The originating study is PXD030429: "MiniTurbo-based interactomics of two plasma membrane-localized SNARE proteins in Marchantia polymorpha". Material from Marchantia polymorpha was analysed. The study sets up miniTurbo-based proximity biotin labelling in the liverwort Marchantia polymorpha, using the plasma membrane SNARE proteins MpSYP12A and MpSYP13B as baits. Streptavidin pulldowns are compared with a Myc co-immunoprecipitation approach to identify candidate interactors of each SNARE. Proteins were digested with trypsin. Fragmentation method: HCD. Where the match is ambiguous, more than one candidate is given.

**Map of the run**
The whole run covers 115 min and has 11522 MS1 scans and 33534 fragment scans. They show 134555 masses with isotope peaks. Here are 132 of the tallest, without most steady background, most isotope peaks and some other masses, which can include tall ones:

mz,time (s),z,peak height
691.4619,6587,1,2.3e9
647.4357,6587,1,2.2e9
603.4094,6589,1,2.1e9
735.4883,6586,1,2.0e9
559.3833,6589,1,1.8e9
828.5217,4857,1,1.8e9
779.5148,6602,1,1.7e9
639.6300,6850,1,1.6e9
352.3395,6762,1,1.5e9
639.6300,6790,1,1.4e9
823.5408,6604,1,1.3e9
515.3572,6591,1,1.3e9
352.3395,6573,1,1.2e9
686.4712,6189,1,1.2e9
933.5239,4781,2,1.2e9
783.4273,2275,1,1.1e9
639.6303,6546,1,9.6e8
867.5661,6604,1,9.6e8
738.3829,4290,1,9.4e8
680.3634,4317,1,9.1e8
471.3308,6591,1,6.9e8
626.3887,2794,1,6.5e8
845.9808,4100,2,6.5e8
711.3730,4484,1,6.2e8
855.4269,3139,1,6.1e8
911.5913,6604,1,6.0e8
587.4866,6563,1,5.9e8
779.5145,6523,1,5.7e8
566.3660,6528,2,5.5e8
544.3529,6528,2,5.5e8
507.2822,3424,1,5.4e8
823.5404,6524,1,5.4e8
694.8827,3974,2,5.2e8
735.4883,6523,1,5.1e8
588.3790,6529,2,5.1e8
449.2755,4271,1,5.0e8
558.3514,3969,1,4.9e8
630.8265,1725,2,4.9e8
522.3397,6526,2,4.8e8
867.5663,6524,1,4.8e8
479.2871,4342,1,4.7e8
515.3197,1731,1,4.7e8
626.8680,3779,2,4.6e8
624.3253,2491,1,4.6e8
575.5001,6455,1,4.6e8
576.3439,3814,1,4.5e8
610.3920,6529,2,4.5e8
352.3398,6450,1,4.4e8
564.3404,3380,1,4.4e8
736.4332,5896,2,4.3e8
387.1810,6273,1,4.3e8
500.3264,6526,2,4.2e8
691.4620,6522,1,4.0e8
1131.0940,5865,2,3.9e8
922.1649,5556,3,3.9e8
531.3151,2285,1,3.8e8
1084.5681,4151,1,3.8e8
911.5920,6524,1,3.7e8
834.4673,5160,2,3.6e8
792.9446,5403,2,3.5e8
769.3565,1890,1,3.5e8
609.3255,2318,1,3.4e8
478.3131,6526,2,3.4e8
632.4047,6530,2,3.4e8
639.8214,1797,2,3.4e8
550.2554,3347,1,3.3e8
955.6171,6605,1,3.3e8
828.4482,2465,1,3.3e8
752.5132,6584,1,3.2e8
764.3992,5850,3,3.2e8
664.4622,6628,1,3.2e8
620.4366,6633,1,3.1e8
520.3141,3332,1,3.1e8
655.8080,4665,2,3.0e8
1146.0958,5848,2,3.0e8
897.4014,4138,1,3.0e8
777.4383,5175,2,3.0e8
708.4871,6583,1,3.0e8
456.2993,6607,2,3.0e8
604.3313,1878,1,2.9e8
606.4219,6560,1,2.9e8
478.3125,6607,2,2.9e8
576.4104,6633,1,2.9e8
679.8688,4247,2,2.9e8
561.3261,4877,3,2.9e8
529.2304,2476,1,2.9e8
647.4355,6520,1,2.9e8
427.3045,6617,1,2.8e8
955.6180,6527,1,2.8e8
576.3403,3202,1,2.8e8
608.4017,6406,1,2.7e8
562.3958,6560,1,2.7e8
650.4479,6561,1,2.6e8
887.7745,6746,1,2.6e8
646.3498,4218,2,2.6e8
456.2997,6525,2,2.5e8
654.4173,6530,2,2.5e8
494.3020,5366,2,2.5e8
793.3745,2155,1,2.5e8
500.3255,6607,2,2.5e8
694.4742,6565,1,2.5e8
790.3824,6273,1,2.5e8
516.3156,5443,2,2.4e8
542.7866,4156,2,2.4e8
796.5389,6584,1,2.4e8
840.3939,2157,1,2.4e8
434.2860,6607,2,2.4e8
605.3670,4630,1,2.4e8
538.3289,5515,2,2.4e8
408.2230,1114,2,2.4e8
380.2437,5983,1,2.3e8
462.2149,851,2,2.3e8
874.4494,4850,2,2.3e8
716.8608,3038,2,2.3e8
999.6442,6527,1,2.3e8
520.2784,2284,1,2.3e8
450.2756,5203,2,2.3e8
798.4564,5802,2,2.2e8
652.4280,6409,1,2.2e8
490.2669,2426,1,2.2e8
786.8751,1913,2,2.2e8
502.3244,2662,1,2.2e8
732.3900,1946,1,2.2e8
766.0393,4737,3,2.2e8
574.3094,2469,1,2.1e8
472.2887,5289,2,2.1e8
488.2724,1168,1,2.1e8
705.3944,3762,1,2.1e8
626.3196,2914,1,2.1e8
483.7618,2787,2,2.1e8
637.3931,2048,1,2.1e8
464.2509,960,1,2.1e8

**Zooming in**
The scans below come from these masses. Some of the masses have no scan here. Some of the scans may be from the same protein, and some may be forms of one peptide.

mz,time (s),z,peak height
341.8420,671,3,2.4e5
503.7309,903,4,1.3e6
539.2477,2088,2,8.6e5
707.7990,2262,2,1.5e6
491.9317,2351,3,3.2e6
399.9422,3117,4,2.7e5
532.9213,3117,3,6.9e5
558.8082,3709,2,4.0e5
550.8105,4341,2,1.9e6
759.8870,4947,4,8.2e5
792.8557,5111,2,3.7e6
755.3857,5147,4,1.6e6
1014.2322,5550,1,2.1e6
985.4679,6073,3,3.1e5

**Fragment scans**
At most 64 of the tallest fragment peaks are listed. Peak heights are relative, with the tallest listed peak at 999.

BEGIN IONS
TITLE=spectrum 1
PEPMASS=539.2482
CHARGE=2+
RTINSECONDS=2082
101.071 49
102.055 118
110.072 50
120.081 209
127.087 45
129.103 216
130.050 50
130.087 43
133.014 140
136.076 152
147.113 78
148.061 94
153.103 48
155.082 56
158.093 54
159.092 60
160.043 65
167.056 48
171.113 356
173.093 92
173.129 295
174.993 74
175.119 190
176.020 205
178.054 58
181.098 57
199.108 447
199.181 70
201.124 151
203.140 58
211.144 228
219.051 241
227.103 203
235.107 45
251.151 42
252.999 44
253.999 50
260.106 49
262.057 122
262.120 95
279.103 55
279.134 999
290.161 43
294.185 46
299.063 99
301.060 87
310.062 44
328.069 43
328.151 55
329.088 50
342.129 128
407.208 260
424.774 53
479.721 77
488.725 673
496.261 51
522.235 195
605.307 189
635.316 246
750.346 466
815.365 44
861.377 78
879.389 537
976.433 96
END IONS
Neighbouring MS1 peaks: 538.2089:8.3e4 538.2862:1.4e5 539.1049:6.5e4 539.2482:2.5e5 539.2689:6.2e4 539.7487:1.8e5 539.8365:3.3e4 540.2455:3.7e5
Potential peptides:
* TPEDIDTMR, probability 0.99
From: pyruvate, phosphate dikinase (AXG93_4273s1040, A0A176VEY9)
Peak identities:
| m/z | ion |
|---|---|
| 488.725 | y8^2 |
| 879.389 | y7 |
| 750.346 | y6 |
| 199.108 | b2 |
| 171.113 | a2 |
| 407.208 | y3 |
| 635.316 | y5 |
| 227.103 | int(PE) |
| 522.235 | y4 |
| 175.119 | y1 |
| 342.129 | int(PED) |
| 102.055 | immonium E |
| 861.377 | y7-18 |
| 479.721 | y8-18^2 |
| 181.098 | b2-18 |
| 328.151 | b3 |
| 158.093 | y1-17 |

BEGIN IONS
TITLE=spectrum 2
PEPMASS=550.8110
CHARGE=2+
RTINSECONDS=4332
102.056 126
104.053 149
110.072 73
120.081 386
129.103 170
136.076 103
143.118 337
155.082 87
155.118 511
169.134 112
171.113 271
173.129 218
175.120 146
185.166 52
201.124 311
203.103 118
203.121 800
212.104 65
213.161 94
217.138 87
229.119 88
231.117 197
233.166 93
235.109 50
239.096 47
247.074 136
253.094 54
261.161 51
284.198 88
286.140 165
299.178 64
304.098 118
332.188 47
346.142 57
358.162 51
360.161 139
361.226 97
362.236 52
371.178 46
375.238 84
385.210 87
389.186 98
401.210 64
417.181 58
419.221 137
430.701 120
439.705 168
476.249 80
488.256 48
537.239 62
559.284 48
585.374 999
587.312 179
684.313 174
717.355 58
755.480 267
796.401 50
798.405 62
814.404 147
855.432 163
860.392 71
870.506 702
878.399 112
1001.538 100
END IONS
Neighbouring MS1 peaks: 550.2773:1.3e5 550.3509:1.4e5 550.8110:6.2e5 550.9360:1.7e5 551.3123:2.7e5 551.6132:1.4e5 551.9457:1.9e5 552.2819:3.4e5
Potential peptides:
* VMDGLPVTIR, probability 0.99
From: pyruvate, phosphate dikinase (AXG93_4273s1040, A0A176VEY9)
Peak identities:
| m/z | ion |
|---|---|
| 585.374 | y5 |
| 203.121 | a2 |
| 870.506 | y8 |
| 755.480 | y7 |
| 231.117 | b2 |
| 286.140 | int(DGL) |
| 104.053 | immonium M |
| 175.120 | y1 |
| 304.098 | int(MDG) |
| 1001.538 | y9 |
| 417.181 | int(MDGL) |
| 346.142 | b3 |

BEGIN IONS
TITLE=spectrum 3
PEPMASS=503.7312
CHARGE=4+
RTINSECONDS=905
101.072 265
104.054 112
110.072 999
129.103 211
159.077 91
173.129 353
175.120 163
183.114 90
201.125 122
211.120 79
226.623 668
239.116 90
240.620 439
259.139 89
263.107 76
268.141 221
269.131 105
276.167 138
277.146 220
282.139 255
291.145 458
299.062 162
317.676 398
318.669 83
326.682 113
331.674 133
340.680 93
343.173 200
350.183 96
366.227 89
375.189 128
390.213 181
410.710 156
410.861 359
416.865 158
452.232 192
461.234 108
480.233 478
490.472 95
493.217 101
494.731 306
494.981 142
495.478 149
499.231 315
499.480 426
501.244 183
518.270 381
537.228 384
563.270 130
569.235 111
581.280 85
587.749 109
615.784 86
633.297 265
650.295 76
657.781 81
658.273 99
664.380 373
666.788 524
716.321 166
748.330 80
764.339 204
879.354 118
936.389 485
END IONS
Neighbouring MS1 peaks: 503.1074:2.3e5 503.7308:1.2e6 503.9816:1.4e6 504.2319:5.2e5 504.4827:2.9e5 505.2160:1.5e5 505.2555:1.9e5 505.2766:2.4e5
Potential peptides:
* ARDHTVSATHGDMDQNTR, probability 0.99
From: RNA helicase (AXG93_3661s1020, A0A176VKJ8)
Peak identities:
| m/z | ion |
|---|---|
| 110.072 | immonium H |
| 666.788 | y12^2 |
| 936.389 | y8 |
| 480.233 | b4 |
| 291.145 | b5^2 |
| 240.620 | b4^2 |
| 499.480 | prec-17^4 |
| 537.228 | y9^2 |
| 518.270 | y4 |
| 173.129 | int(TV-28) |
| 499.231 | prec-18^4 |
| 101.072 | immonium Q |
| 633.297 | y5 |
| 282.139 | b5-18^2 |
| 764.339 | y6 |
| 343.173 | b3 |
| 501.244 | y4-17 |
| 390.213 | y3 |
| 716.321 | y13^2 |
| 175.120 | y1 |
| 416.865 | b12^3 |
| 410.710 | b8-18^2 |
| 276.167 | y2 |
| 331.674 | b6-18^2 |
| 563.270 | b5-18 |
| 375.189 | b7-18^2 |
| 201.125 | int(TV) |
| 104.054 | immonium M |
| 587.749 | y10^2 |
| 461.234 | b9-18^2 |
| 658.273 | y12-17^2 |
| 340.680 | b6^2 |
| 159.077 | int(SA) |
| 239.116 | int(HT) |
| 183.114 | int(TV-18) |
| 259.139 | y2-17 |
| 615.784 | b12-18^2 |
| 581.280 | b5 |
| 657.781 | y12-18^2 |
| 211.120 | b2-17 |

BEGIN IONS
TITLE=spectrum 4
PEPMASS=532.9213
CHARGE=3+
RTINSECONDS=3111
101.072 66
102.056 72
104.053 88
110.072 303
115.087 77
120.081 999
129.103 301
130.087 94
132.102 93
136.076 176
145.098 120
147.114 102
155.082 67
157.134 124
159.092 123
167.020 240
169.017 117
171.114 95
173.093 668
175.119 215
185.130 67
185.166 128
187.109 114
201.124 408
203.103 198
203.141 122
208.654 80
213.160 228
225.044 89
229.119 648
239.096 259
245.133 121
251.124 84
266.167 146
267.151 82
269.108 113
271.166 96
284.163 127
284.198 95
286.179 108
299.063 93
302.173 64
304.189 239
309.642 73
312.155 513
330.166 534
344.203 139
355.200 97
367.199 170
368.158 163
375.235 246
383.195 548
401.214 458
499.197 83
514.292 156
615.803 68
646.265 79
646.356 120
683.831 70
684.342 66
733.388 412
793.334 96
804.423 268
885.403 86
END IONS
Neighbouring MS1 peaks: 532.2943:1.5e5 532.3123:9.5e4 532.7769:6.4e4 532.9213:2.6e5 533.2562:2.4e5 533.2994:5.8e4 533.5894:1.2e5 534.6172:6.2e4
Potential peptides:
* TEHMFFASDDRIK, probability 0.99
From: pyruvate, phosphate dikinase (AXG93_4273s1040, A0A176VEY9)
Peak identities:
| m/z | ion |
|---|---|
| 120.081 | immonium F |
| 733.388 | y6 |
| 110.072 | immonium H |
| 129.103 | y1-18 |
| 804.423 | y7 |
| 203.103 | a2 |
| 367.199 | y6^2 |
| 368.158 | b3 |
| 514.292 | y4-17 |
| 266.167 | y4^2 |
| 646.356 | y5 |
| 147.114 | y1 |
| 793.334 | b6 |
| 130.087 | y1-17 |
| 104.053 | immonium M |
| 499.197 | b4 |
| 208.654 | y3^2 |
| 646.265 | b5 |
| 102.056 | immonium E |
| 683.831 | y11^2 |

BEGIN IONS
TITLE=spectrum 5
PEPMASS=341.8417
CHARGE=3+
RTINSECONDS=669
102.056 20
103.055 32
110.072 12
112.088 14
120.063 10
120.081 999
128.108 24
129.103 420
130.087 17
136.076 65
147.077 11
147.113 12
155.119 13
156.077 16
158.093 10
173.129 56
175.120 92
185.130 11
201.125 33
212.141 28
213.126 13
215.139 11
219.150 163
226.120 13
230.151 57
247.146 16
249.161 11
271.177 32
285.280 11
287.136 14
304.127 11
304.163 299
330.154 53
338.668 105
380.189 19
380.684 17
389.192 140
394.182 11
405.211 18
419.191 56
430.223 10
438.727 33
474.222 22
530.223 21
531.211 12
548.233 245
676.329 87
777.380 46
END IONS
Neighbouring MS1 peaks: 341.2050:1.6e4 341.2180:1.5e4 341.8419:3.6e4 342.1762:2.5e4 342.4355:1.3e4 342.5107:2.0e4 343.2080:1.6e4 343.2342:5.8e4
Potential peptides:
* FVTKEDER, probability 0.99
From: RNA helicase (AXG93_3661s1020, A0A176VKJ8)
Peak identities:
| m/z | ion |
|---|---|
| 120.081 | immonium F |
| 304.163 | y2 |
| 548.233 | y4 |
| 219.150 | a2 |
| 389.192 | y6^2 |
| 338.668 | y5^2 |
| 175.120 | y1 |
| 676.329 | y5 |
| 230.151 | int(TK) |
| 173.129 | int(VT-28) |
| 419.191 | y3 |
| 330.154 | y5-17^2 |
| 777.380 | y6 |
| 438.727 | y7^2 |
| 201.125 | int(VT) |
| 212.141 | int(TK-18) |
| 474.222 | int(TKED) |
| 530.223 | y4-18 |
| 102.056 | immonium E |
| 380.189 | y6-18^2 |
| 247.146 | b2 |
| 112.088 | immonium R-17 |
| 287.136 | y2-17 |
| 531.211 | y4-17 |
| 158.093 | y1-17 |

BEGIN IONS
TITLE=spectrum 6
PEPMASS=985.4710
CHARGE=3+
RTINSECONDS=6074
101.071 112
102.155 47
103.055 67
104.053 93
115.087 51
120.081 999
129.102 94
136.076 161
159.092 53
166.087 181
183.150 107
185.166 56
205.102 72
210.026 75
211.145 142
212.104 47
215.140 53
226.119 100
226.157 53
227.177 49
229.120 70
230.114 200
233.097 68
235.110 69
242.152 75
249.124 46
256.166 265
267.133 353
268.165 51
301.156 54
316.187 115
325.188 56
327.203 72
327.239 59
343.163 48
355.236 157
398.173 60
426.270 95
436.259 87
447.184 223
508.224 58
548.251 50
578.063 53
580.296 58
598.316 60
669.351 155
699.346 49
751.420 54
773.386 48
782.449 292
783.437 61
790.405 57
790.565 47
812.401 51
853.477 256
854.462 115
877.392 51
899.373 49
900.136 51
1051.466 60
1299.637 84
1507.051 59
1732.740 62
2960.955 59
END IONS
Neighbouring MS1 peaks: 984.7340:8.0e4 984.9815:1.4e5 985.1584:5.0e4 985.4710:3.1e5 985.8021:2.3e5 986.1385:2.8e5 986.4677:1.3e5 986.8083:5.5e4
Potential peptides:
* AALVADQIAPYADFFSFGTNDLTQMTF, probability 0.90
From: pyruvate, phosphate dikinase (AXG93_4273s1040, A0A176VEY9)
Peak identities:
| m/z | ion |
|---|---|
| 120.081 | immonium F |
| 267.133 | y2 |
| 782.449 | b8 |
| 256.166 | b3 |
| 853.477 | b9 |
| 447.184 | int(PYAD) |
| 230.114 | int(TQ) |
| 166.087 | y1 |
| 136.076 | immonium Y |
| 355.236 | b4 |
| 669.351 | b7 |
| 101.071 | immonium Q |
| 426.270 | b5 |
| 104.053 | immonium M |
| 1299.637 | b13 |
| 242.152 | int(QI) |
| 205.102 | int(MT-28) |
| 229.120 | int(DL) |
| 233.097 | int(MT) |
| 398.173 | y3 |
| 327.239 | a4 |
| 508.224 | y4-18 |
| 215.140 | int(LT) |
| 115.087 | a2 |
| 343.163 | int(NDL) |
| 212.104 | int(TQ-18) |
| 249.124 | y2-18 |

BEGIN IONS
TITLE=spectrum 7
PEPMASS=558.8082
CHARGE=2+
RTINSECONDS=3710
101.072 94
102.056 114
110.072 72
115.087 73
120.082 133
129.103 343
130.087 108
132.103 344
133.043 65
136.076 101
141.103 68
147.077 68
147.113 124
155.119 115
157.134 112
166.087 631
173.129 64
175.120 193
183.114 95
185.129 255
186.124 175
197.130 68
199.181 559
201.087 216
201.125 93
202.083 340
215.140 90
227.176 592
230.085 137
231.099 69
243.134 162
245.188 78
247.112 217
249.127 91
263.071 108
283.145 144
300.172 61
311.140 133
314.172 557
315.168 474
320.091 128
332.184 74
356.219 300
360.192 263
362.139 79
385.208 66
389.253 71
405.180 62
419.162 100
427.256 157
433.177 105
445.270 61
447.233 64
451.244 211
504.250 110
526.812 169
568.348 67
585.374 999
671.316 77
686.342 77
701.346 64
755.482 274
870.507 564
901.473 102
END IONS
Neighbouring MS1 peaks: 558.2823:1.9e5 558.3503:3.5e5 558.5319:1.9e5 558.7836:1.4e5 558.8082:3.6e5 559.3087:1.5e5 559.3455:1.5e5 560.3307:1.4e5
Relative to scan 2, the neutral mass is about 15.99 Da heavier. The peaks in common include that scan's y1, y5, y7 and y8. Shifted by that mass: that scan's b2 to 247.112, b3 to 362.139.
Potential peptides:
* VM[+15.9949]DGLPVTIR, probability 0.99
From: pyruvate, phosphate dikinase (AXG93_4273s1040, A0A176VEY9)
Peak identities:
| m/z | ion |
|---|---|
| 585.374 | y5 |
| 870.507 | y8 |
| 755.482 | y7 |
| 247.112 | b2 |
| 175.120 | y1 |
| 526.812 | prec-64^2 |
| 320.091 | int(M[+15.9949]DG) |
| 433.177 | int(M[+15.9949]DGL) |
| 419.162 | b4 |
| 183.114 | b2-64 |
| 362.139 | b3 |
| 389.253 | y3 |
| 568.348 | y5-17 |

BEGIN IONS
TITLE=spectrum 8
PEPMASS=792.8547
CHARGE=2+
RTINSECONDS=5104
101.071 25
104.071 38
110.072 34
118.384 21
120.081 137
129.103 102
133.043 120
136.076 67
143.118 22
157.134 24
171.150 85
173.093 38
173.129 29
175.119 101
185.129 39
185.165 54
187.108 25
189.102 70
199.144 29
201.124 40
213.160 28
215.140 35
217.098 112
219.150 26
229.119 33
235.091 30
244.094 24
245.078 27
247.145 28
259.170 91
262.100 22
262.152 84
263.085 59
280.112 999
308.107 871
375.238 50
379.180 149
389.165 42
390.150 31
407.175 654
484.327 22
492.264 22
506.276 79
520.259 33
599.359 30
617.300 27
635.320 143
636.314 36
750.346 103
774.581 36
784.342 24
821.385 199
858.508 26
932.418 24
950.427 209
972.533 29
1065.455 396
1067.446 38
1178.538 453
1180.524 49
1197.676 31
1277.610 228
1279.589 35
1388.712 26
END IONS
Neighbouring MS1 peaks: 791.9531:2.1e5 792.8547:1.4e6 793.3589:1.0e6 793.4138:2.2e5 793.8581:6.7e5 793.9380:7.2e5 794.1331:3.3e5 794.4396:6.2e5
Potential peptides:
* C[+57.0215]FVLDEADEMLSR, probability 0.99
From: RNA helicase (AXG93_3661s1020, A0A176VKJ8)
Peak identities:
| m/z | ion |
|---|---|
| 280.112 | a2 |
| 308.107 | b2 |
| 407.175 | b3 |
| 1178.538 | y10 |
| 1065.455 | y9 |
| 1277.610 | y11 |
| 950.427 | y8 |
| 821.385 | y7 |
| 379.180 | a3 |
| 635.320 | y5 |
| 120.081 | immonium F |
| 133.043 | a1 |
| 750.346 | y6 |
| 175.119 | y1 |
| 262.152 | y2 |
| 506.276 | y4 |
| 185.165 | int(VL-28) |
| 375.238 | y3 |
| 389.165 | b3-18 |
| 201.124 | int(LS) |
| 229.119 | int(LD) |
| 520.259 | b4 |
| 173.129 | int(LS-28) |
| 247.145 | int(FV) |
| 213.160 | int(VL) |
| 245.078 | int(DE) |
| 219.150 | int(FV-28) |
| 784.342 | prec-17^2 |
| 932.418 | y8-18 |
| 492.264 | a4 |

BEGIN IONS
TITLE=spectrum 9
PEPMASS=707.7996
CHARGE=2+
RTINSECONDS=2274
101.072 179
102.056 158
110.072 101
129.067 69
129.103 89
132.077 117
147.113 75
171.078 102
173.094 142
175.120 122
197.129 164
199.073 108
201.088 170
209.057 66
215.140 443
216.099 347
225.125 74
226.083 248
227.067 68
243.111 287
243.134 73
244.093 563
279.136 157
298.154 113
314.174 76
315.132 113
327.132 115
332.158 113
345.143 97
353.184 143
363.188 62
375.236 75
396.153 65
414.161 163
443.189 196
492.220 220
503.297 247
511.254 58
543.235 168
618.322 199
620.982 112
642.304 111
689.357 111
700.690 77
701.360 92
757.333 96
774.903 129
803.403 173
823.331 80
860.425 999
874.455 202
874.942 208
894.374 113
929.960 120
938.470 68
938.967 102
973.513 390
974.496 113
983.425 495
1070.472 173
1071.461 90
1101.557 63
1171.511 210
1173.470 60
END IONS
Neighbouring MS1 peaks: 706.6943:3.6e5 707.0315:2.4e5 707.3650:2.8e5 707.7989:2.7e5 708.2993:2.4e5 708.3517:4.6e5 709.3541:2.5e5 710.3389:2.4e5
Potential peptides:
* NETSPEDVGGMHAA, probability 0.99
From: pyruvate, phosphate dikinase (AXG93_4273s1040, A0A176VEY9)
Peak identities:
| m/z | ion |
|---|---|
| 244.093 | b2 |
| 983.425 | y10 |
| 216.099 | a2 |
| 226.083 | b2-18 |
| 492.220 | y10^2 |
| 1171.511 | y12 |
| 1070.472 | y11 |
| 543.235 | y6 |
| 414.161 | b4-18 |
| 102.056 | immonium E |
| 327.132 | b3-18 |
| 298.154 | y3 |
| 642.304 | y7 |
| 110.072 | immonium H |
| 345.143 | b3 |
| 757.333 | y8 |
| 227.067 | b2-17 |

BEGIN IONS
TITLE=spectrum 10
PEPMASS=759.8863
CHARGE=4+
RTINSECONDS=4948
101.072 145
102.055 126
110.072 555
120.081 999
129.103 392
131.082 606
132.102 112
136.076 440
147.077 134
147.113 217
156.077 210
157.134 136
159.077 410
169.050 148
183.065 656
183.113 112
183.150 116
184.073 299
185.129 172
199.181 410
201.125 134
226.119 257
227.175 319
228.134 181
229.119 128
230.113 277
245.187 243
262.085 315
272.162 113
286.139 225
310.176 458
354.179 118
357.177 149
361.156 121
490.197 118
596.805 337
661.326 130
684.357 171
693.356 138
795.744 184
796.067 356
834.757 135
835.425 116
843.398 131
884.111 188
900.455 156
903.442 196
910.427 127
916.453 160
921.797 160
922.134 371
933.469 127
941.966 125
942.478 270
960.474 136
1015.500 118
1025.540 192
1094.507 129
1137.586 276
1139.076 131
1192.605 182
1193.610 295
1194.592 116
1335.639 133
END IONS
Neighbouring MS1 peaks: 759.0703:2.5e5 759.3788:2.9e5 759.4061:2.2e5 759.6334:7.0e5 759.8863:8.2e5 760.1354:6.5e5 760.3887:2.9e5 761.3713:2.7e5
Potential peptides:
* SAINM[+15.9949]VEPQHLDQLLHPQFENPAVYK selected as M+2, probability 0.85
From: pyruvate, phosphate dikinase (AXG93_4273s1040, A0A176VEY9)
Peak identities:
| m/z | ion |
|---|---|
| 120.081 | immonium F |
| 131.082 | a2 |
| 110.072 | immonium H |
| 310.176 | y2 |
| 136.076 | immonium Y |
| 159.077 | b2 |
| 129.103 | y1-18 |
| 922.134 | y23^3 isotope |
| 596.805 | y10^2 |
| 1193.610 | y20-17^2 |
| 1137.586 | y19^2 |
| 147.113 | y1 |
| 1192.605 | y10 |
| 921.797 | y23^3 |
| 357.177 | int(LDQ) |
| 101.072 | immonium Q |
| 834.757 | y21^3 |
| 147.077 | y2-17^2 |
| 102.055 | immonium E |
| 361.156 | int(NM[+15.9949]V) |
| 490.197 | int(NM[+15.9949]VE) |
| 272.162 | b3 |

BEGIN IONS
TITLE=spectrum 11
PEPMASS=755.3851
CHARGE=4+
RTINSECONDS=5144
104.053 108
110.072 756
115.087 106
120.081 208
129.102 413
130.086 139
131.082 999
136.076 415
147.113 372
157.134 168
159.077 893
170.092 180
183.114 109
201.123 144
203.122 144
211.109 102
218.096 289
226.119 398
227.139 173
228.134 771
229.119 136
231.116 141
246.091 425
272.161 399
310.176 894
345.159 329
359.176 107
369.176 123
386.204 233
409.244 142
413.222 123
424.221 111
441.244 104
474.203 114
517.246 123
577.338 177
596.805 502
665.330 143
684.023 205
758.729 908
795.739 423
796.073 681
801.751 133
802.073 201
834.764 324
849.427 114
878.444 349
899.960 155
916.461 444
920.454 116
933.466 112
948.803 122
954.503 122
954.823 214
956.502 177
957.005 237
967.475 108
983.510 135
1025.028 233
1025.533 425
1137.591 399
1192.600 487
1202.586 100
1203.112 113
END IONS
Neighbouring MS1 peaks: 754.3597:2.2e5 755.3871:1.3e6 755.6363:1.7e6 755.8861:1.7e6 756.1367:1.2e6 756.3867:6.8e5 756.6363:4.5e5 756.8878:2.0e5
Potential peptides:
* SAINMVEPQHLDQLLHPQFENPAVYK, probability 0.99
From: pyruvate, phosphate dikinase (AXG93_4273s1040, A0A176VEY9)
Peak identities:
| m/z | ion |
|---|---|
| 131.082 | a2 |
| 758.729 | y19^3 |
| 310.176 | y2 |
| 159.077 | b2 |
| 228.134 | int(IN) |
| 110.072 | immonium H |
| 596.805 | y10^2 |
| 1192.600 | y10 |
| 916.461 | y23^3 |
| 246.091 | int(NM) |
| 1025.533 | y17^2 isotope |
| 136.076 | immonium Y |
| 129.102 | y1-18 |
| 272.161 | b3 |
| 1137.591 | y19^2 |
| 226.119 | int(PQ) |
| 147.113 | y1 |
| 878.444 | y22^3 |
| 345.159 | int(NMV) |
| 834.764 | y21^3 |
| 218.096 | int(NM-28) |
| 957.005 | y16^2 isotope |
| 1025.028 | y17^2 |
| 386.204 | b4 |
| 120.081 | immonium F |
| 956.502 | y16^2 |
| 577.338 | y5 |
| 899.960 | y15^2 |
| 203.122 | int(MV-28) |
| 201.123 | int(VE-28) |
| 665.330 | y11^2 |
| 409.244 | y3 |
| 231.116 | int(MV) |
| 130.086 | y1-17 |
| 229.119 | int(VE) |
| 369.176 | b4-17 |
| 517.246 | b5 |
| 474.203 | int(NMVE) |
| 104.053 | immonium M |
| 359.176 | int(INM) |
| 211.109 | int(VE-18) |

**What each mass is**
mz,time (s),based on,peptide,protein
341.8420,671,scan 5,FVTKEDER,RNA helicase (A0A176VKJ8)
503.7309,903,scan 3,ARDHTVSATHGDMDQNTR,RNA helicase (A0A176VKJ8)
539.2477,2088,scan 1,TPEDIDTMR,"pyruvate, phosphate dikinase (A0A176VEY9)"
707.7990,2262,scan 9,NETSPEDVGGMHAA,"pyruvate, phosphate dikinase (A0A176VEY9)"
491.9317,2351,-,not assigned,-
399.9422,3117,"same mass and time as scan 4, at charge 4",TEHMFFASDDRIK,"pyruvate, phosphate dikinase (A0A176VEY9)"
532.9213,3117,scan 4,TEHMFFASDDRIK,"pyruvate, phosphate dikinase (A0A176VEY9)"
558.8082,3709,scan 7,VM[+15.9949]DGLPVTIR,"pyruvate, phosphate dikinase (A0A176VEY9)"
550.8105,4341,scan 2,VMDGLPVTIR,"pyruvate, phosphate dikinase (A0A176VEY9)"
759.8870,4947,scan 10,SAINM[+15.9949]VEPQHLDQLLHPQFENPAVYK selected as M+2,"pyruvate, phosphate dikinase (A0A176VEY9)"
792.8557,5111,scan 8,C[+57.0215]FVLDEADEMLSR,RNA helicase (A0A176VKJ8)
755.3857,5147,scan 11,SAINMVEPQHLDQLLHPQFENPAVYK,"pyruvate, phosphate dikinase (A0A176VEY9)"
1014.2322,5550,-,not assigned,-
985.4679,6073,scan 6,AALVADQIAPYADFFSFGTNDLTQMTF,"pyruvate, phosphate dikinase (A0A176VEY9)"

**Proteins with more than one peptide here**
- Scans 1, 2, 4, 6, 7, 9, 10 and 11: 6 peptides of pyruvate, phosphate dikinase (AXG93_4273s1040, A0A176VEY9). These scans cover residues 503-511, 579-604, 645-658, 778-790, 825-834 and 967-993 of its 1090 residues.
- Scans 3, 5 and 8: 3 peptides of RNA helicase (AXG93_3661s1020, A0A176VKJ8). These scans cover residues 233-245, 349-366 and 430-437 of its 461 residues.